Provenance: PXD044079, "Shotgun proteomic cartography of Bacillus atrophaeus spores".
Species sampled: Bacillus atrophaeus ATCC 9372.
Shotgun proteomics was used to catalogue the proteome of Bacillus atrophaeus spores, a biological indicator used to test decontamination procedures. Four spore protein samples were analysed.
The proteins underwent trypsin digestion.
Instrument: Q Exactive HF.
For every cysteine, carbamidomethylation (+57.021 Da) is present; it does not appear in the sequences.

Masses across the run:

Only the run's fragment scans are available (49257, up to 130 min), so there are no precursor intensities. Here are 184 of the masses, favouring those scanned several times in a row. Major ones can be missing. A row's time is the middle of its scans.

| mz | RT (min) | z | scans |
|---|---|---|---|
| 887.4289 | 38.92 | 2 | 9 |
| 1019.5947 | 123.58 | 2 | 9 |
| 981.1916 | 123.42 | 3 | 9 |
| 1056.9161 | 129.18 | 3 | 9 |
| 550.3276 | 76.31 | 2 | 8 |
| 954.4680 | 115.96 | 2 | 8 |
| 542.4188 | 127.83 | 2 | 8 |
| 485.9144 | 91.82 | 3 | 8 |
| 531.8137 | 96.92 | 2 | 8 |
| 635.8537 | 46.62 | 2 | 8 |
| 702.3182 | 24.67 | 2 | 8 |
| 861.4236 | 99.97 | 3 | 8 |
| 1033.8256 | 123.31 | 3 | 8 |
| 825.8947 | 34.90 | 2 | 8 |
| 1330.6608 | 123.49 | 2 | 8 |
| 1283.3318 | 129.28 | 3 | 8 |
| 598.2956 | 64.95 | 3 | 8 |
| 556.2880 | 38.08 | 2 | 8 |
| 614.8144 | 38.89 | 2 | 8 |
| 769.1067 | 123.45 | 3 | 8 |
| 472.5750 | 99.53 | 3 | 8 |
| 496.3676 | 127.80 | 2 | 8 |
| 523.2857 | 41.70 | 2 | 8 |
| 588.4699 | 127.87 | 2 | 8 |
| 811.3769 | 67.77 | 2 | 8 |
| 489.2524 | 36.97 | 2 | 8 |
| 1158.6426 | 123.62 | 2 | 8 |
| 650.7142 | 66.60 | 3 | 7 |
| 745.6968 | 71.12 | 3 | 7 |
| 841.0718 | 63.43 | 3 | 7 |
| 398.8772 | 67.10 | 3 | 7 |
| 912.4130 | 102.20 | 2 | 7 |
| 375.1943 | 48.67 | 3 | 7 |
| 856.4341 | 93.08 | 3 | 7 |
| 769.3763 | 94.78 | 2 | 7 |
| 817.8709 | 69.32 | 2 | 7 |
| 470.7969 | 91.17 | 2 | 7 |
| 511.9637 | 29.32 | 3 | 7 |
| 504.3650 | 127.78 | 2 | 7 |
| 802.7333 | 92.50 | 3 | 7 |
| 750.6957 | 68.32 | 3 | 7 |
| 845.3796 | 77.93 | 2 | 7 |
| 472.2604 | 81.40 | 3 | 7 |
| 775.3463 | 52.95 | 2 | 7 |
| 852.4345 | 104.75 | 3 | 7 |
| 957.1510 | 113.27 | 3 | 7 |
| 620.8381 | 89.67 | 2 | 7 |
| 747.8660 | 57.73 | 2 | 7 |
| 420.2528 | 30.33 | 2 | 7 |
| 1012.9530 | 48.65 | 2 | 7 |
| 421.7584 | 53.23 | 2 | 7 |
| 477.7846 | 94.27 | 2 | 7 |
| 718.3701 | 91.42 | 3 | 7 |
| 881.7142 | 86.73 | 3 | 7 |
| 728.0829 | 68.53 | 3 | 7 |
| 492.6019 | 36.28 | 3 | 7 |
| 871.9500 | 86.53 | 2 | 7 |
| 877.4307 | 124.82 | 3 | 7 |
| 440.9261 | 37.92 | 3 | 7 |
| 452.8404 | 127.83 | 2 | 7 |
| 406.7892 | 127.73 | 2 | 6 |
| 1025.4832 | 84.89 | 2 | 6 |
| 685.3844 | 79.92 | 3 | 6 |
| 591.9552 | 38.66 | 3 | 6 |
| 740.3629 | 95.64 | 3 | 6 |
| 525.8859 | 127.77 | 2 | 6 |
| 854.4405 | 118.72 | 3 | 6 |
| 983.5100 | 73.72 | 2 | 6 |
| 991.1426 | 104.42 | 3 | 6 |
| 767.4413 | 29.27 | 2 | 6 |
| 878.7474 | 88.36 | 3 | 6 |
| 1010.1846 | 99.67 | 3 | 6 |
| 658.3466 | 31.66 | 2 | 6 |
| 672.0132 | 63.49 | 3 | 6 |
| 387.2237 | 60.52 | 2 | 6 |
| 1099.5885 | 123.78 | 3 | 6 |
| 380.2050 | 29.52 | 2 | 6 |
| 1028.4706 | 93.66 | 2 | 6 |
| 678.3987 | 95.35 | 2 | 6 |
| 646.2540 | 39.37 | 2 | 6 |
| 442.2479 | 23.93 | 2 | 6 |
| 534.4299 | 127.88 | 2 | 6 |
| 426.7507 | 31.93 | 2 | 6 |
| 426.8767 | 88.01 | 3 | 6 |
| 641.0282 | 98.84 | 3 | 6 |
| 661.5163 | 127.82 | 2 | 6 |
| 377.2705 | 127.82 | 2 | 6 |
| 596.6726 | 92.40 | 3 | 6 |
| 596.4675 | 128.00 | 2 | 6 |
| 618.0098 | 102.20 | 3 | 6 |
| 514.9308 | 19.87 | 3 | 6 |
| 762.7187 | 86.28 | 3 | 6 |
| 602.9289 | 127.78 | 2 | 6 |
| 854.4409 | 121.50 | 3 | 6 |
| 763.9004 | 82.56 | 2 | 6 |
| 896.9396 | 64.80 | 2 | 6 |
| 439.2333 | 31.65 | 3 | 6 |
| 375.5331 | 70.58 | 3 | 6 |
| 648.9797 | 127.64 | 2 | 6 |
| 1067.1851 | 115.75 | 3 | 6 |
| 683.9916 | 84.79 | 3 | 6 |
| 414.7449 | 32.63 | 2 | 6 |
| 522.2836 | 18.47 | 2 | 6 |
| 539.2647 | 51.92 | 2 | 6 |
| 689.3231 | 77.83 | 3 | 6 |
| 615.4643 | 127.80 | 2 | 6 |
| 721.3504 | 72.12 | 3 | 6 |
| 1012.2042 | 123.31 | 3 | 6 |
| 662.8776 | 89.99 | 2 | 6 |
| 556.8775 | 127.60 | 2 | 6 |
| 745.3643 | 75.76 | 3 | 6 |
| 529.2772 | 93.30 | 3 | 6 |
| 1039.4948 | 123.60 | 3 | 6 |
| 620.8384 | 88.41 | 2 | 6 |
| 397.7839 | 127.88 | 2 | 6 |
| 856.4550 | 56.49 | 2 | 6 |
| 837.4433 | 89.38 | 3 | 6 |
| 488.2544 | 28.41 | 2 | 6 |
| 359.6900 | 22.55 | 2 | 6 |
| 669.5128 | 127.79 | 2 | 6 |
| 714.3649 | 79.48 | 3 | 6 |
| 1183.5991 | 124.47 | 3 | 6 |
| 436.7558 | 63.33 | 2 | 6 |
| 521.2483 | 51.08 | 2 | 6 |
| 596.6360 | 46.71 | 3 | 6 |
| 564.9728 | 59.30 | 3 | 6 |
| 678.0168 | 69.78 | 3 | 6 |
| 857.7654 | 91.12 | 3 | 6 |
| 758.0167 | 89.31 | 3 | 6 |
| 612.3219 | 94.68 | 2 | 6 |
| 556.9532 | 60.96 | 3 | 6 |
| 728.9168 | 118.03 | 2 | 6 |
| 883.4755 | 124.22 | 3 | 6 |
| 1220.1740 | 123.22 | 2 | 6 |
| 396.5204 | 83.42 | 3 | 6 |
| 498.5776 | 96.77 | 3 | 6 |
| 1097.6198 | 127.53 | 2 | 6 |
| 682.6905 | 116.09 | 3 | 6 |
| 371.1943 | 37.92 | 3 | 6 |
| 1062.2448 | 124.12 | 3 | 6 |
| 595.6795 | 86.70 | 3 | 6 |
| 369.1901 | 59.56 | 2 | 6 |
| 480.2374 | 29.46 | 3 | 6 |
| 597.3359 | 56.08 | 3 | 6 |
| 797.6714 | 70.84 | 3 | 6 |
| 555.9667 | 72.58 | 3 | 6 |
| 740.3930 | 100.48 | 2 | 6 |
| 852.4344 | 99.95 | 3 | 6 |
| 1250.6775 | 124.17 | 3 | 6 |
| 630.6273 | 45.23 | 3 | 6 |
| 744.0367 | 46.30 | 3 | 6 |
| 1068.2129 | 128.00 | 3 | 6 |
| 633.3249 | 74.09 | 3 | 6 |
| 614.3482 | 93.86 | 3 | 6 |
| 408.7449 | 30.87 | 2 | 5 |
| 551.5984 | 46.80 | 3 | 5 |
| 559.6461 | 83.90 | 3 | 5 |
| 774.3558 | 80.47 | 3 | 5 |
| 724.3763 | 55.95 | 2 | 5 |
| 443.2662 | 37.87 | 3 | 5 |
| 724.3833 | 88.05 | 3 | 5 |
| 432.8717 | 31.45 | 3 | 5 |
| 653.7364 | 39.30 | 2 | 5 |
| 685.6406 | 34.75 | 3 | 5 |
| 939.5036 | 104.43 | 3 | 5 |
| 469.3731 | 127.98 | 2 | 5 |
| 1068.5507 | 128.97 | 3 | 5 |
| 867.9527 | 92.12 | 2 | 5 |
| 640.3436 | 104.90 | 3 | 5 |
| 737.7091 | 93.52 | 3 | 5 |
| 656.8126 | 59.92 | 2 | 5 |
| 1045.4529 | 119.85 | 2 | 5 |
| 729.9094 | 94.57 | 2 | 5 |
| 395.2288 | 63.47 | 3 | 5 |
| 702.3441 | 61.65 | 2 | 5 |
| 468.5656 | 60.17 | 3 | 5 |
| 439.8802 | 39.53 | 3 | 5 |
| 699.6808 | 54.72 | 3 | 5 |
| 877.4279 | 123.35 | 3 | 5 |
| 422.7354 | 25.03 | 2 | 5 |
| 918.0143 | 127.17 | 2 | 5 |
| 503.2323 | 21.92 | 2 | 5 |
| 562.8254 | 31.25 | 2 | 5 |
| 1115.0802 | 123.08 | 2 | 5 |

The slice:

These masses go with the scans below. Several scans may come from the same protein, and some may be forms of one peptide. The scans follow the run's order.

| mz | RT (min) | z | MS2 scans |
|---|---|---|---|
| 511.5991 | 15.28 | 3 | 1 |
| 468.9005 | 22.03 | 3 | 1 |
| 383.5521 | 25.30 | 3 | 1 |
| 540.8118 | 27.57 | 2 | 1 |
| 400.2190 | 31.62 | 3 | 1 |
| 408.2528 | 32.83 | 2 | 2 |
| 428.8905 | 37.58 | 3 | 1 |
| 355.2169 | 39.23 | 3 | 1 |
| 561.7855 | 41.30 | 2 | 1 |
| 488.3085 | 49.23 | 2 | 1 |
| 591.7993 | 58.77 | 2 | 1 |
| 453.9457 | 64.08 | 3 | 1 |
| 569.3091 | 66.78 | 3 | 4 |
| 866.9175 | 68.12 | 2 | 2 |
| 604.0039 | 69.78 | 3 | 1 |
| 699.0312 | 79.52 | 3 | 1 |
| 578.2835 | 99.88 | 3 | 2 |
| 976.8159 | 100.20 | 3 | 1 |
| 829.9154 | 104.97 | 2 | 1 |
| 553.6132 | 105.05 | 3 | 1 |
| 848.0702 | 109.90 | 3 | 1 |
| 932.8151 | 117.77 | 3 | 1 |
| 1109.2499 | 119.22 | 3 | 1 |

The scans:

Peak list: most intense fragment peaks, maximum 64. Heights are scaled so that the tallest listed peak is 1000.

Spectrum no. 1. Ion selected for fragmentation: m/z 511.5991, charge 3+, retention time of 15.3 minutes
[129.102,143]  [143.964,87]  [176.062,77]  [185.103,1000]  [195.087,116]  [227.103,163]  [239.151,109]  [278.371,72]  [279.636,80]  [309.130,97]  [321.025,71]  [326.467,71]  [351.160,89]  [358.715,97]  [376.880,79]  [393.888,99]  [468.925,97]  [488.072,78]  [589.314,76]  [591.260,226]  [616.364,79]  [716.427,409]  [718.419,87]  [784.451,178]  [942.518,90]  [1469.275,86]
Likeliest peptide: GHNPGQPEPLSGSKK
Probability correct: 90%
Close rivals: none in contention
Source protein: Small, acid-soluble spore protein P (sspP, A0ABM5LX24)
Peaks accounted for:
* 129.102 = y1-18
* 195.087 = b2
* 309.130 = b3
* 358.715 = y7^2+
* 591.260 = b6
* 716.427 = y7
* 942.518 = y9

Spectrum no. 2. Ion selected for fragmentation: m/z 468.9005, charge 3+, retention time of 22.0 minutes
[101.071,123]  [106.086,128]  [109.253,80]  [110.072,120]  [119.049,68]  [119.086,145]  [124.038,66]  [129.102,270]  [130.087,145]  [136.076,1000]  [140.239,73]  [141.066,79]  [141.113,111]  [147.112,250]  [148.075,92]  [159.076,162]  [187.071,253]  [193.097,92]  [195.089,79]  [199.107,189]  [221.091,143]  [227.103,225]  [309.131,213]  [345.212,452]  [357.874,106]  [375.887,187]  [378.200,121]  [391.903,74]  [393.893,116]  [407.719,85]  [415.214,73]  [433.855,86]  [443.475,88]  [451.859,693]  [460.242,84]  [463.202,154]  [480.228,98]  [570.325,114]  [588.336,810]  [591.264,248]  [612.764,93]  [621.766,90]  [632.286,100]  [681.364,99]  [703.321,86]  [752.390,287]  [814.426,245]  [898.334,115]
Relative to scan 1, this peptide measures about 128.10 Da lighter. Recurring here: that scan's b2, b3 and b6. Moved by the same mass: scan 1's y7 to 588.336 (y6 here), y9 to 814.426 (y8 here).
Likeliest peptide: GHNPGQPEPLSGSK
Probability correct: 99%
Close rivals: none in contention
Source protein: Small, acid-soluble spore protein P (sspP, A0ABM5LX24)
Peaks accounted for:
* 101.071 = imm(Q)
* 110.072 = imm(H)
* 129.102 = y1-18
* 130.087 = y1-17
* 147.112 = y1
* 195.089 = b2
* 309.131 = b3
* 378.200 = y4
* 407.719 = y8^2+
* 463.202 = b5
* 570.325 = y6-18
* 588.336 = y6
* 591.264 = b6
* 814.426 = y8

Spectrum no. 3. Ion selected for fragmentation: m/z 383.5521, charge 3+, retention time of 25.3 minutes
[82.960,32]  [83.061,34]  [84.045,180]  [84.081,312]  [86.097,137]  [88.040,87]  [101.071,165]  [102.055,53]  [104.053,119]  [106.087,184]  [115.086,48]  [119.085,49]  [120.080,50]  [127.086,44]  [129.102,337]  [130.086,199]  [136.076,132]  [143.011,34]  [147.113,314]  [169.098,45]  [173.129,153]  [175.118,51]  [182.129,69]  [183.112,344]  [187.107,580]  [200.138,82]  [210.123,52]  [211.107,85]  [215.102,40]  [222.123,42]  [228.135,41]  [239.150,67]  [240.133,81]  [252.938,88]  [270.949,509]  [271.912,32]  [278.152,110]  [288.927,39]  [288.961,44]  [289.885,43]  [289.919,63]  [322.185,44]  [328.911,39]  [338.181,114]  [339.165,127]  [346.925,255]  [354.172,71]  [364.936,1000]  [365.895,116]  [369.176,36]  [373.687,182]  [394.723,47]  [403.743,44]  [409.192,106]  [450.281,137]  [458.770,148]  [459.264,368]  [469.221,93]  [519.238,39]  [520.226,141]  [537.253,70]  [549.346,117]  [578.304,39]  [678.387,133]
Likeliest peptide: DVQKEVFRK
Probability correct: 99%
Close rivals: none in contention
Source protein: Metal-dependent DNase (BATR1942_18805, A0ABM5M3G0)
Peaks accounted for:
* 84.045 = imm(E-18)
* 84.081 = imm(K-17)
* 88.040 = a1
* 101.071 = imm(Q)
* 102.055 = imm(E)
* 120.080 = imm(F)
* 129.102 = y1-18
* 130.086 = y1-17
* 147.113 = y1
* 187.107 = a2
* 215.102 = b2
* 403.743 = y6^2+
* 450.281 = y3
* 458.770 = y7-18^2+
* 459.264 = y7-17^2+
* 549.346 = y4
* 678.387 = y5

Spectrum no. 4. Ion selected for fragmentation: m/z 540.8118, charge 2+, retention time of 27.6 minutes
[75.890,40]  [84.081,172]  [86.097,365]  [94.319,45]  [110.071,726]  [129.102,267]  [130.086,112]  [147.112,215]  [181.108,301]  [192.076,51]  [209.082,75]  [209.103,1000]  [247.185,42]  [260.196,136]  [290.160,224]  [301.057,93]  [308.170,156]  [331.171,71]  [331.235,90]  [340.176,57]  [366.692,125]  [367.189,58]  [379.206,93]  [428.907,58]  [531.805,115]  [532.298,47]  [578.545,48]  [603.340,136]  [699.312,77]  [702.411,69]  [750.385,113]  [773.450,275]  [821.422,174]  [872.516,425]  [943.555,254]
Likeliest peptide: HAVAVNSAALK
Probability correct: 99%
Close rivals: none in contention
Source protein: Metal-dependent hydrolase (BATR1942_12510, A0ABN3ZBS9)
Peaks accounted for:
* 84.081 = imm(K-17)
* 86.097 = imm(L/I)
* 110.071 = imm(H)
* 129.102 = y1-18
* 130.086 = y1-17
* 147.112 = y1
* 181.108 = a2
* 209.103 = b2
* 260.196 = y2
* 290.160 = b3-18
* 308.170 = b3
* 331.171 = b7-18^2+
* 331.235 = y3
* 340.176 = b7^2+
* 366.692 = b8-18^2+
* 379.206 = b4
* 531.805 = p-18^2+
* 532.298 = p-17^2+
* 603.340 = y6
* 702.411 = y7
* 750.385 = b8
* 773.450 = y8
* 821.422 = b9
* 872.516 = y9
* 943.555 = y10

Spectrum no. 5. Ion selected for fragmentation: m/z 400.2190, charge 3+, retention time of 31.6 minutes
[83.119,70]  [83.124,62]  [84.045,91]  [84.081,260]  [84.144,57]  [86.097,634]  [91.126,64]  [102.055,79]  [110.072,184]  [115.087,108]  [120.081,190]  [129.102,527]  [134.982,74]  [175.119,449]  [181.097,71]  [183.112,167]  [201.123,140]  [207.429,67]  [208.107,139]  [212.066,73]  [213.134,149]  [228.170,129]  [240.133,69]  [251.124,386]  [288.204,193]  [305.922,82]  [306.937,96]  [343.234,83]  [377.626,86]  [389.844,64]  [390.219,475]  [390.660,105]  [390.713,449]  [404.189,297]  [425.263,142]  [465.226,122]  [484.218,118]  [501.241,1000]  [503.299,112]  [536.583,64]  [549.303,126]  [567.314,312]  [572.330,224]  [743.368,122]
Likeliest peptide: EVVKEIPNDR
Probability correct: 90%
Close rivals: none in contention
Source protein: Metal-dependent DNase (BATR1942_18805, A0ABM5M3G0)
Peaks accounted for:
* 84.045 = imm(E-18)
* 84.081 = imm(K-17)
* 86.097 = imm(L/I)
* 102.055 = a1
* 175.119 = y1
* 201.123 = a2
* 228.170 = VK internal
* 251.124 = y4^2+
* 404.189 = y3
* 484.218 = y4-17
* 501.241 = y4
* 567.314 = b5-18
* 743.368 = y6

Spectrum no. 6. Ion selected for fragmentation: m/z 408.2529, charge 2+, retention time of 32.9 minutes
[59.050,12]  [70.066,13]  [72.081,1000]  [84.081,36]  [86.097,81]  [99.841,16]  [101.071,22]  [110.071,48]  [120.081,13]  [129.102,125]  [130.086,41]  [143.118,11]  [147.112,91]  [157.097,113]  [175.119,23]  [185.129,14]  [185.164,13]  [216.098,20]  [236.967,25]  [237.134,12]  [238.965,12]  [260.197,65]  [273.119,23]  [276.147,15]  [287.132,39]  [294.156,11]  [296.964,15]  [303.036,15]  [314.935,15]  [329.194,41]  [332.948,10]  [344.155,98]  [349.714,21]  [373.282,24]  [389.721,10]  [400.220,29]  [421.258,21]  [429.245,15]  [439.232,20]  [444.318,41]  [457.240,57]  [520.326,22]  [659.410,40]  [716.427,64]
Likeliest peptide: VGSQAIIK
Probability correct: 99%
Close rivals: none in contention
Source protein: DUF1541 domain-containing protein (BATR1942_16685, A0ABN3ZDQ4)
Peaks accounted for:
* 72.081 = imm(V)
* 84.081 = imm(K-17)
* 86.097 = imm(L/I)
* 101.071 = imm(Q)
* 129.102 = a2
* 130.086 = y1-17
* 147.112 = y1
* 157.097 = b2
* 185.129 = AI internal
* 216.098 = SQ internal
* 260.197 = y2
* 273.119 = GSQ internal
* 287.132 = SQA internal
* 344.155 = GSQA internal
* 349.714 = y7-18^2+
* 373.282 = y3
* 400.220 = SQAI internal
* 444.318 = y4
* 659.410 = y6
* 716.427 = y7

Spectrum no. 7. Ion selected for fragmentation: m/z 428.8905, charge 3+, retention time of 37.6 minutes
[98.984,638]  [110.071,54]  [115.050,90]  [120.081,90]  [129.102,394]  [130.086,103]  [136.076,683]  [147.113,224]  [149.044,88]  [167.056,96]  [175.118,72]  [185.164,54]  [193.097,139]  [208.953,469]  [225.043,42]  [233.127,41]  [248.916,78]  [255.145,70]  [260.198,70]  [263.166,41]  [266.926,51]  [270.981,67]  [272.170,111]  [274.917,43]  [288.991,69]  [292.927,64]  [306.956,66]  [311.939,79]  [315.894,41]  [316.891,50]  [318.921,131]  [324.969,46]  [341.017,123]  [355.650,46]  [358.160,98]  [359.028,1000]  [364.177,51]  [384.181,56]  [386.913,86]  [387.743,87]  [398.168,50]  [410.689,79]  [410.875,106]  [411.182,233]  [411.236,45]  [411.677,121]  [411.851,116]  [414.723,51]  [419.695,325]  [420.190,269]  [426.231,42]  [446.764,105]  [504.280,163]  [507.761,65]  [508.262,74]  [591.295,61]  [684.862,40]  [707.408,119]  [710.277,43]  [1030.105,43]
Likeliest peptide: GGYDGKGQYVIK
Probability correct: 99%
Close rivals: none in contention
Source protein: N5-carboxyaminoimidazole ribonucleotide synthase (purK, A0ABM5LTJ5)
Peaks accounted for:
* 115.050 = b2
* 129.102 = y1-18
* 130.086 = y1-17
* 136.076 = imm(Y)
* 147.113 = y1
* 260.198 = y2
* 446.764 = y8^2+
* 504.280 = y9^2+
* 707.408 = y6

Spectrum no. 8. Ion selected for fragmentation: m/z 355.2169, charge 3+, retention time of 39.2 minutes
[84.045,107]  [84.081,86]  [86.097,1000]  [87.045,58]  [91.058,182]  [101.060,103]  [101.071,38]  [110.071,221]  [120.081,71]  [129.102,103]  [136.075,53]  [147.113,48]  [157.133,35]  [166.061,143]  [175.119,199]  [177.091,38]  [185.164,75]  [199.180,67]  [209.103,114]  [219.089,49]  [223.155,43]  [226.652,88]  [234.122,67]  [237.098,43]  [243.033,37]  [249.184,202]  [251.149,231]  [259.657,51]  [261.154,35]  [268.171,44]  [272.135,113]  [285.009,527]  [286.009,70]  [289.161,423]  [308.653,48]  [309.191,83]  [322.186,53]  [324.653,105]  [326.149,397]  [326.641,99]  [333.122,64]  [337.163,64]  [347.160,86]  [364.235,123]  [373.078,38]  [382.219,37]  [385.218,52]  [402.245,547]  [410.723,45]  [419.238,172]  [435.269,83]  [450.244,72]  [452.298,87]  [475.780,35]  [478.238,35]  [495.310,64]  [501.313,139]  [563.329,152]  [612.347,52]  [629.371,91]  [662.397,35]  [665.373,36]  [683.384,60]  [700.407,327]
Likeliest peptide: LIHAQVLNR
Probability correct: 99%
Close rivals: none in contention
Source protein: Metal-dependent hydrolase (BATR1942_12510, A0ABN3ZBS9)
Peaks accounted for:
* 84.045 = imm(Q-17)
* 86.097 = imm(L/I)
* 101.071 = imm(Q)
* 110.071 = imm(H)
* 175.119 = y1
* 199.180 = a2
* 209.103 = HA internal
* 223.155 = IH-28 internal
* 251.149 = IH internal
* 272.135 = y2-17
* 289.161 = y2
* 322.186 = IHA internal
* 337.163 = HAQ internal
* 364.235 = b3
* 385.218 = y3-17
* 402.245 = y3
* 410.723 = y7-17^2+
* 419.238 = y7^2+
* 435.269 = b4
* 450.244 = IHAQ internal
* 475.780 = y8^2+
* 501.313 = y4
* 563.329 = b5
* 612.347 = y5-17
* 629.371 = y5
* 662.397 = b6
* 683.384 = y6-17
* 700.407 = y6

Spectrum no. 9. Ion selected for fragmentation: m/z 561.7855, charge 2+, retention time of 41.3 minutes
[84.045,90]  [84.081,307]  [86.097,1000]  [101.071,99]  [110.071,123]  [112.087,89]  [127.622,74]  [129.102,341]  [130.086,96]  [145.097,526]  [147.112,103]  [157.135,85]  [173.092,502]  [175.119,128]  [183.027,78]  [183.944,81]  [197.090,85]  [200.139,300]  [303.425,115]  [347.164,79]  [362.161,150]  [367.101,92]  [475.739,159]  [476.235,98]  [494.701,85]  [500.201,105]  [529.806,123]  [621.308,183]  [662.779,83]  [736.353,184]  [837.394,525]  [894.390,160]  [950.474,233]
Likeliest peptide: TAITDCWKK
Probability correct: 99%
Close rivals: none in contention
Source protein: Metal-dependent hydrolase (BATR1942_12510, A0ABN3ZBS9)
Peaks accounted for:
* 84.081 = imm(K-17)
* 86.097 = imm(L/I)
* 129.102 = y1-18
* 130.086 = y1-17
* 145.097 = a2
* 147.112 = y1
* 173.092 = b2
* 475.739 = y7^2+
* 621.308 = y4
* 736.353 = y5
* 837.394 = y6
* 950.474 = y7

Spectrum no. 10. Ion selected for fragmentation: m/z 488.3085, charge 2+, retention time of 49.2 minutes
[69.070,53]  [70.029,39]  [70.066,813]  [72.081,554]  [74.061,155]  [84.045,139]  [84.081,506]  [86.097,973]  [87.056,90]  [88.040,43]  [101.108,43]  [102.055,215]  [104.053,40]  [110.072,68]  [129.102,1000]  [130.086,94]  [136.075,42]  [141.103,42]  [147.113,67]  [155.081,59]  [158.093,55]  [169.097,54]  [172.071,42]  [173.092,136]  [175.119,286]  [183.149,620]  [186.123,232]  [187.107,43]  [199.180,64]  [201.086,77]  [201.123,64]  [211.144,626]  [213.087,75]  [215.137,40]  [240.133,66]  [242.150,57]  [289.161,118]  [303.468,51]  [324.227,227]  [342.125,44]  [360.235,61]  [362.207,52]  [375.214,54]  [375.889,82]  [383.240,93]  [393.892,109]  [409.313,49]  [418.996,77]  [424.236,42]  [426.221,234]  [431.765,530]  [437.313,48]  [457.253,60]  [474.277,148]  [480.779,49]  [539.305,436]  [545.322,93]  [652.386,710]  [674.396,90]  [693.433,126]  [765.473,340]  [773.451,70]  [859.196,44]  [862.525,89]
Likeliest peptide: LPIIIHNR
Probability correct: 99%
Close rivals: none in contention
Source protein: Metal-dependent DNase (BATR1942_18805, A0ABM5M3G0)
Peaks accounted for:
* 70.066 = imm(P)
* 86.097 = imm(L/I)
* 87.056 = imm(N)
* 110.072 = imm(H)
* 158.093 = y1-17
* 175.119 = y1
* 183.149 = a2
* 211.144 = b2
* 289.161 = y2
* 324.227 = b3
* 383.240 = y6^2+
* 426.221 = y3
* 431.765 = y7^2+
* 437.313 = b4
* 539.305 = y4
* 652.386 = y5
* 765.473 = y6
* 862.525 = y7

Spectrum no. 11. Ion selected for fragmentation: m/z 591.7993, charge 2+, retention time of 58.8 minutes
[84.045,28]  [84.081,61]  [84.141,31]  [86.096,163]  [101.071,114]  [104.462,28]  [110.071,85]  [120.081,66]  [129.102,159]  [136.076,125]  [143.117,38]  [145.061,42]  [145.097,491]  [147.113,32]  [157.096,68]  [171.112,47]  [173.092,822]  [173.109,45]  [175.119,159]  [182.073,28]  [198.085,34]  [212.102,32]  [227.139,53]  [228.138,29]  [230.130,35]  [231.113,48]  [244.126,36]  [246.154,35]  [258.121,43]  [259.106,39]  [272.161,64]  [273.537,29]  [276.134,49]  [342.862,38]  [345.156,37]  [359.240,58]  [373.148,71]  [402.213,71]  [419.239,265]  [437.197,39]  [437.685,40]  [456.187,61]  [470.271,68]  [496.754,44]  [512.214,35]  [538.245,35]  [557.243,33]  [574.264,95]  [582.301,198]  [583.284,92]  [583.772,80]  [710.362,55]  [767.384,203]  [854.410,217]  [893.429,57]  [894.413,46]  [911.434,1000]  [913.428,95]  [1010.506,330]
Likeliest peptide: TAVGSGQYPFR
Probability correct: 99%
Close rivals: none in contention
Source protein: Metal-dependent hydrolase (BATR1942_12510, A0ABN3ZBS9)
Peaks accounted for:
* 84.045 = imm(Q-17)
* 101.071 = imm(Q)
* 120.081 = imm(F)
* 129.102 = VG-28 internal
* 136.076 = imm(Y)
* 143.117 = AV-28 internal
* 145.061 = GS internal
* 145.097 = a2
* 157.096 = VG internal
* 171.112 = AV internal
* 173.092 = b2
* 175.119 = y1
* 272.161 = b3
* 402.213 = y3-17
* 419.239 = y3
* 496.754 = y9-18^2+
* 582.301 = y4
* 583.284 = p-17^2+
* 710.362 = y5
* 767.384 = y6
* 854.410 = y7
* 893.429 = y8-18
* 894.413 = y8-17
* 911.434 = y8
* 1010.506 = y9

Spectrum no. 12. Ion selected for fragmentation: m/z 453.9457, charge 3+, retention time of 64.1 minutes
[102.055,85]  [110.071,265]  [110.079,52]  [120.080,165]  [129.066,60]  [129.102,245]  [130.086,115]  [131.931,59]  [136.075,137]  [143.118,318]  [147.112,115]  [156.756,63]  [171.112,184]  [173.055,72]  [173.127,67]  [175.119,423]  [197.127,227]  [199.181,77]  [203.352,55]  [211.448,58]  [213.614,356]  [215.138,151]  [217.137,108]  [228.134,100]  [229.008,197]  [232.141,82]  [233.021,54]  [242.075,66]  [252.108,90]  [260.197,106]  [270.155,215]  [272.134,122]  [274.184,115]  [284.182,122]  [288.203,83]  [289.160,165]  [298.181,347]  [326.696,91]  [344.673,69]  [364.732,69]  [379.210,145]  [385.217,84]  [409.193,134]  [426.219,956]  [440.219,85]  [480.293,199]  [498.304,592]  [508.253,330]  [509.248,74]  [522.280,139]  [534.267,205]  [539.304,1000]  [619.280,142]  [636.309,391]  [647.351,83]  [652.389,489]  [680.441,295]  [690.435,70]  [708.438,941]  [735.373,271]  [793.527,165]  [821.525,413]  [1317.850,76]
Relative to scan 10, the neutral mass is about 384.21 Da heavier. The peaks in common include scan 10's y1, y2, y3, y4 and y5. Moved by the same mass: that scan's b3 to 708.438 (b6 here), b4 to 821.525 (b7 here).
Likeliest peptide: EVRLPIIIHNR
Probability correct: 99%
Close rivals: none in contention
Source protein: Metal-dependent DNase (BATR1942_18805, A0ABM5M3G0)
Peaks accounted for:
* 102.055 = a1
* 110.071 = imm(H)
* 175.119 = y1
* 213.614 = y3^2+
* 252.108 = HN internal
* 270.155 = y4^2+
* 272.134 = y2-17
* 289.160 = y2
* 298.181 = b5^2+
* 326.696 = y5^2+
* 385.217 = b3
* 409.193 = y3-17
* 426.219 = y3
* 480.293 = b4-18
* 498.304 = b4
* 522.280 = y4-17
* 539.304 = y4
* 652.389 = y5
* 680.441 = a6
* 690.435 = b6-18
* 708.438 = b6
* 793.527 = a7
* 821.525 = b7

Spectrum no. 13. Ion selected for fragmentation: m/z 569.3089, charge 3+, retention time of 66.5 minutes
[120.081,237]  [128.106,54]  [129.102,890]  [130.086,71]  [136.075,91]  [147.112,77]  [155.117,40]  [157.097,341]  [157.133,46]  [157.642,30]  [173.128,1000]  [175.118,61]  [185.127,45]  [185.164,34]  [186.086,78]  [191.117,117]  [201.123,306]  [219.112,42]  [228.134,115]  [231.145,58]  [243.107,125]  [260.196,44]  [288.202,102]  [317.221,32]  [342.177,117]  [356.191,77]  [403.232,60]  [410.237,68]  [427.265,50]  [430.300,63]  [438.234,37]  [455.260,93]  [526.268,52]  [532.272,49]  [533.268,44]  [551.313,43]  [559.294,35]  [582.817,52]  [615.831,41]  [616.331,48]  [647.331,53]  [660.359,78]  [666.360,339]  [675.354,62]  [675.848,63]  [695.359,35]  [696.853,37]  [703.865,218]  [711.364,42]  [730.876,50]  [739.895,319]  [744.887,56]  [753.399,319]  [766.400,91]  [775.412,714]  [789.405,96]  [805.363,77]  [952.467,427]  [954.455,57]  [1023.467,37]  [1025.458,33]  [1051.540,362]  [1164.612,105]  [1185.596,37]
Likeliest peptide: TVVGGQIVYEKEDRL
Probability correct: 99%
Close rivals: none in contention
Source protein: Metal-dependent hydrolase (BATR1942_12510, A0ABN3ZBS9)
Peaks accounted for:
* 129.102 = VG-28 internal
* 136.075 = imm(Y)
* 157.097 = VG internal
* 173.128 = a2
* 186.086 = GQ internal
* 201.123 = b2
* 243.107 = GGQ internal
* 288.202 = y2
* 342.177 = VGGQ internal
* 356.191 = GGQI internal
* 403.232 = y3
* 526.268 = y8^2+
* 532.272 = y4
* 582.817 = y9^2+
* 660.359 = y5
* 675.354 = y11^2+
* 695.359 = y12-17^2+
* 703.865 = y12^2+
* 744.887 = y13-17^2+
* 753.399 = y13^2+
* 789.405 = y6
* 952.467 = y7
* 1051.540 = y8
* 1164.612 = y9

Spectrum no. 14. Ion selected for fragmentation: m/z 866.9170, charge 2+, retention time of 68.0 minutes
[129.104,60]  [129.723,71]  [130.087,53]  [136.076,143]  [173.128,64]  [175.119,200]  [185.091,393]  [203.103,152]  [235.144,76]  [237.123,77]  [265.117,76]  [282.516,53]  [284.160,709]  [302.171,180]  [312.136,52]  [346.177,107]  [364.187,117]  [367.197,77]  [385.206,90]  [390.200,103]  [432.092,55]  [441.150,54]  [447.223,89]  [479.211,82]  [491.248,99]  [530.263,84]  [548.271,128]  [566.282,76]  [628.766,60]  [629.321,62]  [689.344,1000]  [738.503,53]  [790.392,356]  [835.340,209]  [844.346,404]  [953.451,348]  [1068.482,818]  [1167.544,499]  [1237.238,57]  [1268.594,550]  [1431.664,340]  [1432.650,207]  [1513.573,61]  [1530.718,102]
Likeliest peptide: TTVYTVDYTPTTGGEK
Probability correct: 99%
Close rivals: none in contention
Source protein: DUF1541 domain-containing protein (BATR1942_16685, A0ABN3ZDQ4)
Peaks accounted for:
* 129.104 = y1-18
* 130.087 = y1-17
* 136.076 = imm(Y)
* 185.091 = b2-18
* 203.103 = b2
* 237.123 = YT-28 internal
* 265.117 = YT internal
* 284.160 = b3-18
* 302.171 = b3
* 346.177 = TVY-18 internal
* 364.187 = TVY internal
* 390.200 = y4
* 447.223 = b4-18
* 479.211 = YTVD internal
* 491.248 = y5
* 548.271 = b5-18
* 566.282 = b5
* 689.344 = y7
* 790.392 = y8
* 953.451 = y9
* 1068.482 = y10
* 1167.544 = y11
* 1268.594 = y12
* 1431.664 = y13
* 1530.718 = y14

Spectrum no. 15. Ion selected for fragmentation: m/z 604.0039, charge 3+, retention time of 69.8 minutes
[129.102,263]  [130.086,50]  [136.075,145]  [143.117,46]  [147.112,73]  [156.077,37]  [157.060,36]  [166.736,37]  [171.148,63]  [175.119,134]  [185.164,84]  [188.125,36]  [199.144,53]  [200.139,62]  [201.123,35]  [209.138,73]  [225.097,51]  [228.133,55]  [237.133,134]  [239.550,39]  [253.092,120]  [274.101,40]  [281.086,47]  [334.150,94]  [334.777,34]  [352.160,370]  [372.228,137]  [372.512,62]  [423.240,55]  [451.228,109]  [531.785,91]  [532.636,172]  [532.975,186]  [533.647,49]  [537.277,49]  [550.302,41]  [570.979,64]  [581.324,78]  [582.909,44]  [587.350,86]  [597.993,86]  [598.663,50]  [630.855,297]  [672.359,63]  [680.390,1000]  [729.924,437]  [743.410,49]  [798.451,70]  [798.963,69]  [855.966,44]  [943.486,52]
Likeliest peptide: VDHVVVVGFDRPTITR
Probability correct: 99%
Close rivals: none in contention
Source protein: Metal-dependent DNase (BATR1942_18805, A0ABM5M3G0)
Peaks accounted for:
* 171.148 = VV-28 internal
* 175.119 = y1
* 199.144 = VV internal
* 209.138 = HV-28 internal
* 225.097 = DH-28 internal
* 237.133 = HV internal
* 253.092 = DH internal
* 334.150 = b3-18
* 352.160 = b3
* 372.228 = y6^2+
* 451.228 = b4
* 531.785 = y9^2+
* 532.636 = y14^3+
* 550.302 = b5
* 570.979 = y15^3+
* 581.324 = y10^2+
* 587.350 = y5
* 597.993 = p-18^3+
* 630.855 = y11^2+
* 680.390 = y12^2+
* 729.924 = y13^2+
* 798.451 = y14^2+
* 855.966 = y15^2+

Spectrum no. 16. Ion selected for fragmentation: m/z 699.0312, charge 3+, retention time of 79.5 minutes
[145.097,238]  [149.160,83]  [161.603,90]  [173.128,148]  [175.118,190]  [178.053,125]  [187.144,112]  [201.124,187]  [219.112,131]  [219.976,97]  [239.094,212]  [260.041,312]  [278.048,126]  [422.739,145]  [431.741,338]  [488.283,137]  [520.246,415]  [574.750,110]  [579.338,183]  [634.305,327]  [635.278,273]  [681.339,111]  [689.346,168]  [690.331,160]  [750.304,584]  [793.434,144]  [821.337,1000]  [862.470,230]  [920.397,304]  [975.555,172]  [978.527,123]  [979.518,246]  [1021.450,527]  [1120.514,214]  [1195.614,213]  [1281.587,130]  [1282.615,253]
Likeliest peptide: HKPVDITAIVTVADDGGSSGR
Probability correct: 99%
Close rivals: none in contention
Source protein: Gluconeogenesis factor (BATR1942_15285, A0ABM5M1P4)
Peaks accounted for:
* 173.128 = VT-28 internal
* 175.118 = y1
* 201.124 = VT internal
* 422.739 = b8-18^2+
* 431.741 = b8^2+
* 488.283 = b9^2+
* 520.246 = y6
* 579.338 = b11-18^2+
* 635.278 = y7
* 750.304 = y8
* 821.337 = y9
* 862.470 = b8
* 920.397 = y10
* 975.555 = b9
* 979.518 = y20^2+
* 1021.450 = y11
* 1120.514 = y12

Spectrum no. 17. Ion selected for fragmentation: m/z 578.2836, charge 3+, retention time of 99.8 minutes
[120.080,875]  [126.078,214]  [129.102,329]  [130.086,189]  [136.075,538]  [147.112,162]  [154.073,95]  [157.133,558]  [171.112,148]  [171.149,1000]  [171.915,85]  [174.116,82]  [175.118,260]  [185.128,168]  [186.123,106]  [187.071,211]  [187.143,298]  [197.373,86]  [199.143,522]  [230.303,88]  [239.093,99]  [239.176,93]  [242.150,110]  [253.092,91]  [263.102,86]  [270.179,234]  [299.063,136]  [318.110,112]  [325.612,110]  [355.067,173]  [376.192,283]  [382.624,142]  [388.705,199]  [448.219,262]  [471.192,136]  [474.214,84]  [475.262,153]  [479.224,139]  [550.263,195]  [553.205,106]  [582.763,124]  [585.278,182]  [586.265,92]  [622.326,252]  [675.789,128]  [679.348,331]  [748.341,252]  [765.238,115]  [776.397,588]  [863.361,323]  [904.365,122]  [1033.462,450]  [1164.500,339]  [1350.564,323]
Likeliest peptide: VVAIGEMGLDYHWDK
Probability correct: 99%
Close rivals: none in contention
Source protein: Metal-dependent DNase (BATR1942_18805, A0ABM5M3G0)
Peaks accounted for:
* 129.102 = y1-18
* 130.086 = y1-17
* 136.075 = imm(Y)
* 147.112 = y1
* 171.149 = a2
* 199.143 = b2
* 242.150 = AIG internal
* 270.179 = b3
* 318.110 = GEM internal
* 448.219 = y3
* 582.763 = y9^2+
* 585.278 = y4
* 675.789 = y11^2+
* 748.341 = y5
* 863.361 = y6
* 1033.462 = y8
* 1164.500 = y9
* 1350.564 = y11

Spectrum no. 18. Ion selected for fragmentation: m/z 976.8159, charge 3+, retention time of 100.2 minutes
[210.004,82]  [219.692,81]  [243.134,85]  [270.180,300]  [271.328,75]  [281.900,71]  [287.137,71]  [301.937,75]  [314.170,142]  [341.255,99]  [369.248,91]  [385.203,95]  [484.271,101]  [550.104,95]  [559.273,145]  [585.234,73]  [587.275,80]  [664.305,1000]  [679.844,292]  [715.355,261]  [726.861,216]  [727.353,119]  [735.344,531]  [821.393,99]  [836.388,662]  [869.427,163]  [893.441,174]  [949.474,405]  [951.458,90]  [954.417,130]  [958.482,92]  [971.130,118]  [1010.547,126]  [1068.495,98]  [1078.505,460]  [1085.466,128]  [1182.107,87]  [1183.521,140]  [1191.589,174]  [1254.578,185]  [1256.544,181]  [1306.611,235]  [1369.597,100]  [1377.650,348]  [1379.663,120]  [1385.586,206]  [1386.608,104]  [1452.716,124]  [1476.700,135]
Likeliest peptide: VAVVDPVKDSPCGQVADIEITAPYNDR
Probability correct: 99%
Close rivals: none in contention
Source protein: N5-carboxyaminoimidazole ribonucleotide synthase (purK, A0ABM5LTJ5)
Peaks accounted for:
* 243.134 = IE internal
* 270.180 = b3
* 314.170 = VVD internal
* 341.255 = a4
* 369.248 = b4
* 484.271 = b5
* 664.305 = y5
* 726.861 = b14^2+
* 735.344 = y6
* 836.388 = y7
* 869.427 = b17^2+
* 949.474 = y8
* 971.130 = p-17^3+
* 1010.547 = b10
* 1078.505 = y9
* 1191.589 = y10
* 1306.611 = y11
* 1377.650 = y12
* 1379.663 = y25^2+
* 1452.716 = b14

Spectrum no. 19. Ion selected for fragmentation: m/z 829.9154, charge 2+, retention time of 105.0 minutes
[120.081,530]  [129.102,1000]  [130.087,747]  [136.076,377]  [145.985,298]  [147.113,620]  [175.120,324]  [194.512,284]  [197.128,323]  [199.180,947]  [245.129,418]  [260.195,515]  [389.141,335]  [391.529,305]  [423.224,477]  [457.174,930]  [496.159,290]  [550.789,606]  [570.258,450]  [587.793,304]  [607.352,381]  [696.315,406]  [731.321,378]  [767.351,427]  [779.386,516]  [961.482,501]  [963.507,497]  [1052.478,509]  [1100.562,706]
Likeliest peptide: GMEAAVHAIGDLAFEK
Probability correct: 99%
Close rivals: none in contention
Source protein: Metal-dependent hydrolase (BATR1942_12510, A0ABN3ZBS9)
Peaks accounted for:
* 120.081 = imm(F)
* 129.102 = y1-18
* 130.087 = y1-17
* 147.113 = y1
* 389.141 = b4
* 423.224 = y3
* 550.789 = y10^2+
* 607.352 = y5
* 696.315 = b7
* 767.351 = b8
* 779.386 = y7
* 963.507 = y9
* 1052.478 = b11
* 1100.562 = y10

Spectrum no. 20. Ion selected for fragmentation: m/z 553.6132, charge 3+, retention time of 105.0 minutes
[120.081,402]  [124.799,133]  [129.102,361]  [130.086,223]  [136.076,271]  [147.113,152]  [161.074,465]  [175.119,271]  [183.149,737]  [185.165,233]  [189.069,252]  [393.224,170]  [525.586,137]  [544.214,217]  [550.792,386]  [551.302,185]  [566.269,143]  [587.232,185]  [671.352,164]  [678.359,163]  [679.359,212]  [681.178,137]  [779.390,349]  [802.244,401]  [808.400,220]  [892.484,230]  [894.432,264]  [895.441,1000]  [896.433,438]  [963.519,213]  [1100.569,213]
The same neutral mass as scan 19, in a different charge state and at about the same time. Recurring here: that scan's y1, y7, y9, y10 and y10^2+.
Likeliest peptide: GMEAAVHAIGDLAFEK
Probability correct: 90%
Close rivals: none in contention
Source protein: Metal-dependent hydrolase (BATR1942_12510, A0ABN3ZBS9)
Peaks accounted for:
* 120.081 = imm(F)
* 129.102 = y1-18
* 130.086 = y1-17
* 147.113 = y1
* 161.074 = a2
* 189.069 = b2
* 550.792 = y10^2+
* 671.352 = y13^2+
* 779.390 = y7
* 892.484 = y8
* 963.519 = y9
* 1100.569 = y10

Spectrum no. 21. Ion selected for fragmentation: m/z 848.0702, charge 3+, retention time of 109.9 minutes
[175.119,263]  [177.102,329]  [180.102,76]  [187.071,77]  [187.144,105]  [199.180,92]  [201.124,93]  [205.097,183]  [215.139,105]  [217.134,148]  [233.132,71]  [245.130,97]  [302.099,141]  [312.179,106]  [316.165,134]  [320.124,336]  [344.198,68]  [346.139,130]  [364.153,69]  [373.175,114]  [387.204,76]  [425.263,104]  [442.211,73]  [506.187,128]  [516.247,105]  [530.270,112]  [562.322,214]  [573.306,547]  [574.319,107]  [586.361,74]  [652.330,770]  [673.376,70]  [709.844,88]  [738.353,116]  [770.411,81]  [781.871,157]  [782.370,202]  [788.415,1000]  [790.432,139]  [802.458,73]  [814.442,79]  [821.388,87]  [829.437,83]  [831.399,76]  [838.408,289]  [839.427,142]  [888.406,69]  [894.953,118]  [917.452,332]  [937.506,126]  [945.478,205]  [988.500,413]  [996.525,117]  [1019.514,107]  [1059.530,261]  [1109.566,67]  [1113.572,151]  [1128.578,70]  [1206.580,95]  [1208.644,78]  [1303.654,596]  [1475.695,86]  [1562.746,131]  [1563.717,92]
Likeliest peptide: GFDADFTILSGDPFAAEPEHLHR
Probability correct: 99%
Close rivals: none in contention
Source protein: Metal-dependent hydrolase (BATR1942_12510, A0ABN3ZBS9)
Peaks accounted for:
* 175.119 = y1
* 177.102 = a2
* 187.071 = DA internal
* 187.144 = TI-28 internal
* 201.124 = LS internal
* 205.097 = b2
* 215.139 = TI internal
* 217.134 = PF-28 internal
* 245.130 = PF internal
* 302.099 = DAD internal
* 312.179 = y2
* 316.165 = PFA internal
* 320.124 = b3
* 387.204 = PFAA internal
* 425.263 = y3
* 506.187 = b5
* 516.247 = PFAAE internal
* 530.270 = y9^2+
* 562.322 = y4
* 652.330 = y11^2+
* 709.844 = y12^2+
* 738.353 = y13^2+
* 770.411 = y6-18
* 781.871 = y14^2+
* 782.370 = y14^2+ isotope
* 788.415 = y6
* 838.408 = y15^2+
* 894.953 = y16^2+
* 917.452 = y7
* 945.478 = y17^2+
* 988.500 = y8
* 1059.530 = y9
* 1303.654 = y11
* 1475.695 = y13
* 1562.746 = y14

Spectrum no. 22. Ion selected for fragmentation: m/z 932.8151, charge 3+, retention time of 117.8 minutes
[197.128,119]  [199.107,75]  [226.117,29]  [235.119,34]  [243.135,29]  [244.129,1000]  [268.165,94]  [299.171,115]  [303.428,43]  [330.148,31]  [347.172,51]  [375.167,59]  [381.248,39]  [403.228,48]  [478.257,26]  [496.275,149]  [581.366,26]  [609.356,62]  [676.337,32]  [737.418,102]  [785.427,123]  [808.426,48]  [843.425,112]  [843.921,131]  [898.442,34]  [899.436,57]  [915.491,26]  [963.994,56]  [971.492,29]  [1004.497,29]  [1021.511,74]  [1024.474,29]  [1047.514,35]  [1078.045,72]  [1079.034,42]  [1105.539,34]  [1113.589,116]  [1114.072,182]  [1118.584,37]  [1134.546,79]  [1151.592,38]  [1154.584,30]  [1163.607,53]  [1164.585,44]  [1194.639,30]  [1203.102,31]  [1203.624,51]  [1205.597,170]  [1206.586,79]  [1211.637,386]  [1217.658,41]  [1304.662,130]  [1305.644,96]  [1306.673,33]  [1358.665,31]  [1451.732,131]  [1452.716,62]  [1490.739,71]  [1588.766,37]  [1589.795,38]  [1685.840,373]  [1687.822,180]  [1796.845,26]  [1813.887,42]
Likeliest peptide: TAAMPVALDIQPHFVASDFPWVIDR
Probability correct: 99%
Close rivals: none in contention
Source protein: Metal-dependent hydrolase (BATR1942_12510, A0ABN3ZBS9)
Peaks accounted for:
* 197.128 = PV internal
* 226.117 = b3-18
* 235.119 = PH internal
* 244.129 = b3
* 268.165 = PVA internal
* 347.172 = a4
* 375.167 = b4
* 381.248 = PVAL internal
* 403.228 = y3
* 496.275 = PVALD internal
* 609.356 = PVALDI internal
* 785.427 = y6
* 843.425 = y14^2+
* 843.921 = y14^2+ isotope
* 898.442 = y15-18^2+
* 963.994 = y16^2+
* 1021.511 = y17^2+
* 1047.514 = y8
* 1078.045 = y18^2+
* 1113.589 = y19^2+
* 1134.546 = y9
* 1154.584 = y20-17^2+
* 1203.102 = y21-17^2+
* 1205.597 = y10
* 1211.637 = y21^2+
* 1304.662 = y11
* 1451.732 = y12
* 1588.766 = y13
* 1685.840 = y14
* 1796.845 = y15-17
* 1813.887 = y15

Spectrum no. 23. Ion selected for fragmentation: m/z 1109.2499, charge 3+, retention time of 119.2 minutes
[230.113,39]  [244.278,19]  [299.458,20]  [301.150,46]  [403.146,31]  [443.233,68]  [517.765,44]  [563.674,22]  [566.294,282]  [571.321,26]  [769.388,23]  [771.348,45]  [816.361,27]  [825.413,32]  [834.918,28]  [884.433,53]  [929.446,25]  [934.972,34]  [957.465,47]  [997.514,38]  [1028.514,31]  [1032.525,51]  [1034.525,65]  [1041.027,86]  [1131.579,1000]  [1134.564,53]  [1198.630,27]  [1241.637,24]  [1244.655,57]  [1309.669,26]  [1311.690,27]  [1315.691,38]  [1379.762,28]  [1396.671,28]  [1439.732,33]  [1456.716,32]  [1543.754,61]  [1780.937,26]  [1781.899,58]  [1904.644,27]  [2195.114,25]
Likeliest peptide: TDGEPTGLLLDKAQDLITQAIPPVSQAYVDR as its M+1 isotope
Probability correct: 90%
Close rivals: none in contention
Source protein: Metal-dependent hydrolase (BATR1942_12510, A0ABN3ZBS9)
Peaks accounted for:
* 230.113 = TQ internal
* 301.150 = TQA internal
* 403.146 = b4
* 517.765 = y9^2+
* 566.294 = y10^2+
* 771.348 = b8
* 825.413 = b16-18^2+
* 884.433 = b9
* 997.514 = b10
* 1032.525 = b20-17^2+
* 1034.525 = y9
* 1041.027 = b20^2+
* 1131.579 = y10
* 1244.655 = y11
* 1311.690 = b13
* 1315.691 = y12
* 1439.732 = b14
* 1780.937 = b17

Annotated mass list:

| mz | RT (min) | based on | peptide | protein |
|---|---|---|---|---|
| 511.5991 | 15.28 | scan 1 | GHNPGQPEPLSGSKK | sspP |
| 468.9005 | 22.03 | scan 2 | GHNPGQPEPLSGSK | sspP |
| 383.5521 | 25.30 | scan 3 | DVQKEVFRK | Metal-dependent DNase (A0ABM5M3G0) |
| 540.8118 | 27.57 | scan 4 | HAVAVNSAALK | Metal-dependent hydrolase (A0ABN3ZBS9) |
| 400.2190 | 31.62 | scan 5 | EVVKEIPNDR | Metal-dependent DNase (A0ABM5M3G0) |
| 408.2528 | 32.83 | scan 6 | VGSQAIIK | DUF1541 domain-containing protein (A0ABN3ZDQ4) |
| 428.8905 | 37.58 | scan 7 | GGYDGKGQYVIK | purK |
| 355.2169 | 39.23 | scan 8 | LIHAQVLNR | Metal-dependent hydrolase (A0ABN3ZBS9) |
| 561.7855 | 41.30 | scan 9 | TAITDCWKK | Metal-dependent hydrolase (A0ABN3ZBS9) |
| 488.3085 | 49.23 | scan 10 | LPIIIHNR | Metal-dependent DNase (A0ABM5M3G0) |
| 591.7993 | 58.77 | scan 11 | TAVGSGQYPFR | Metal-dependent hydrolase (A0ABN3ZBS9) |
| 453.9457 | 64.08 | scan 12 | EVRLPIIIHNR | Metal-dependent DNase (A0ABM5M3G0) |
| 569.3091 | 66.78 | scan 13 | TVVGGQIVYEKEDRL | Metal-dependent hydrolase (A0ABN3ZBS9) |
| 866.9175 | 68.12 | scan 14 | TTVYTVDYTPTTGGEK | DUF1541 domain-containing protein (A0ABN3ZDQ4) |
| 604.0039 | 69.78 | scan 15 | VDHVVVVGFDRPTITR | Metal-dependent DNase (A0ABM5M3G0) |
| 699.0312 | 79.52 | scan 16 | HKPVDITAIVTVADDGGSSGR | Gluconeogenesis factor (A0ABM5M1P4) |
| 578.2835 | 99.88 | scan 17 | VVAIGEMGLDYHWDK | Metal-dependent DNase (A0ABM5M3G0) |
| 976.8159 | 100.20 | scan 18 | VAVVDPVKDSPCGQVADIEITAPYNDR | purK |
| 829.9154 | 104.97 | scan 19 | GMEAAVHAIGDLAFEK | Metal-dependent hydrolase (A0ABN3ZBS9) |
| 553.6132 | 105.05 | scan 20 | GMEAAVHAIGDLAFEK | Metal-dependent hydrolase (A0ABN3ZBS9) |
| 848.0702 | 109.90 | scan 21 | GFDADFTILSGDPFAAEPEHLHR | Metal-dependent hydrolase (A0ABN3ZBS9) |
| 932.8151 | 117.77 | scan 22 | TAAMPVALDIQPHFVASDFPWVIDR | Metal-dependent hydrolase (A0ABN3ZBS9) |
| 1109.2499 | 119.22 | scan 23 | TDGEPTGLLLDKAQDLITQAIPPVSQAYVDR as its M+1 isotope | Metal-dependent hydrolase (A0ABN3ZBS9) |

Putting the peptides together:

- Scans 1 and 2: 2 peptides of Small, acid-soluble spore protein P (sspP, A0ABM5LX24). These scans cover residues 17-31 of its 48 residues.
- Scans 3, 5, 10, 12, 15 and 17: 6 peptides of Metal-dependent DNase (BATR1942_18805, A0ABM5M3G0). These scans cover residues 30-45, 87-101, 105-113, 120-130 and 188-197 of its 255 residues.
- Scans 4, 8, 9, 11, 13, 19, 20, 21, 22 and 23: 9 peptides of Metal-dependent hydrolase (BATR1942_12510, A0ABN3ZBS9). These scans cover residues 145-155, 174-204, 208-216, 241-251, 327-342, 360-368, 374-398, 489-511 and 517-531 of its 531 residues.
- Scans 6 and 14: 2 peptides of DUF1541 domain-containing protein (BATR1942_16685, A0ABN3ZDQ4). These scans cover residues 63-70 and 154-169 of its 184 residues.
- Scans 7 and 18: 2 peptides of N5-carboxyaminoimidazole ribonucleotide synthase (purK, A0ABM5LTJ5). These scans cover residues 35-61 and 152-163 of its 380 residues.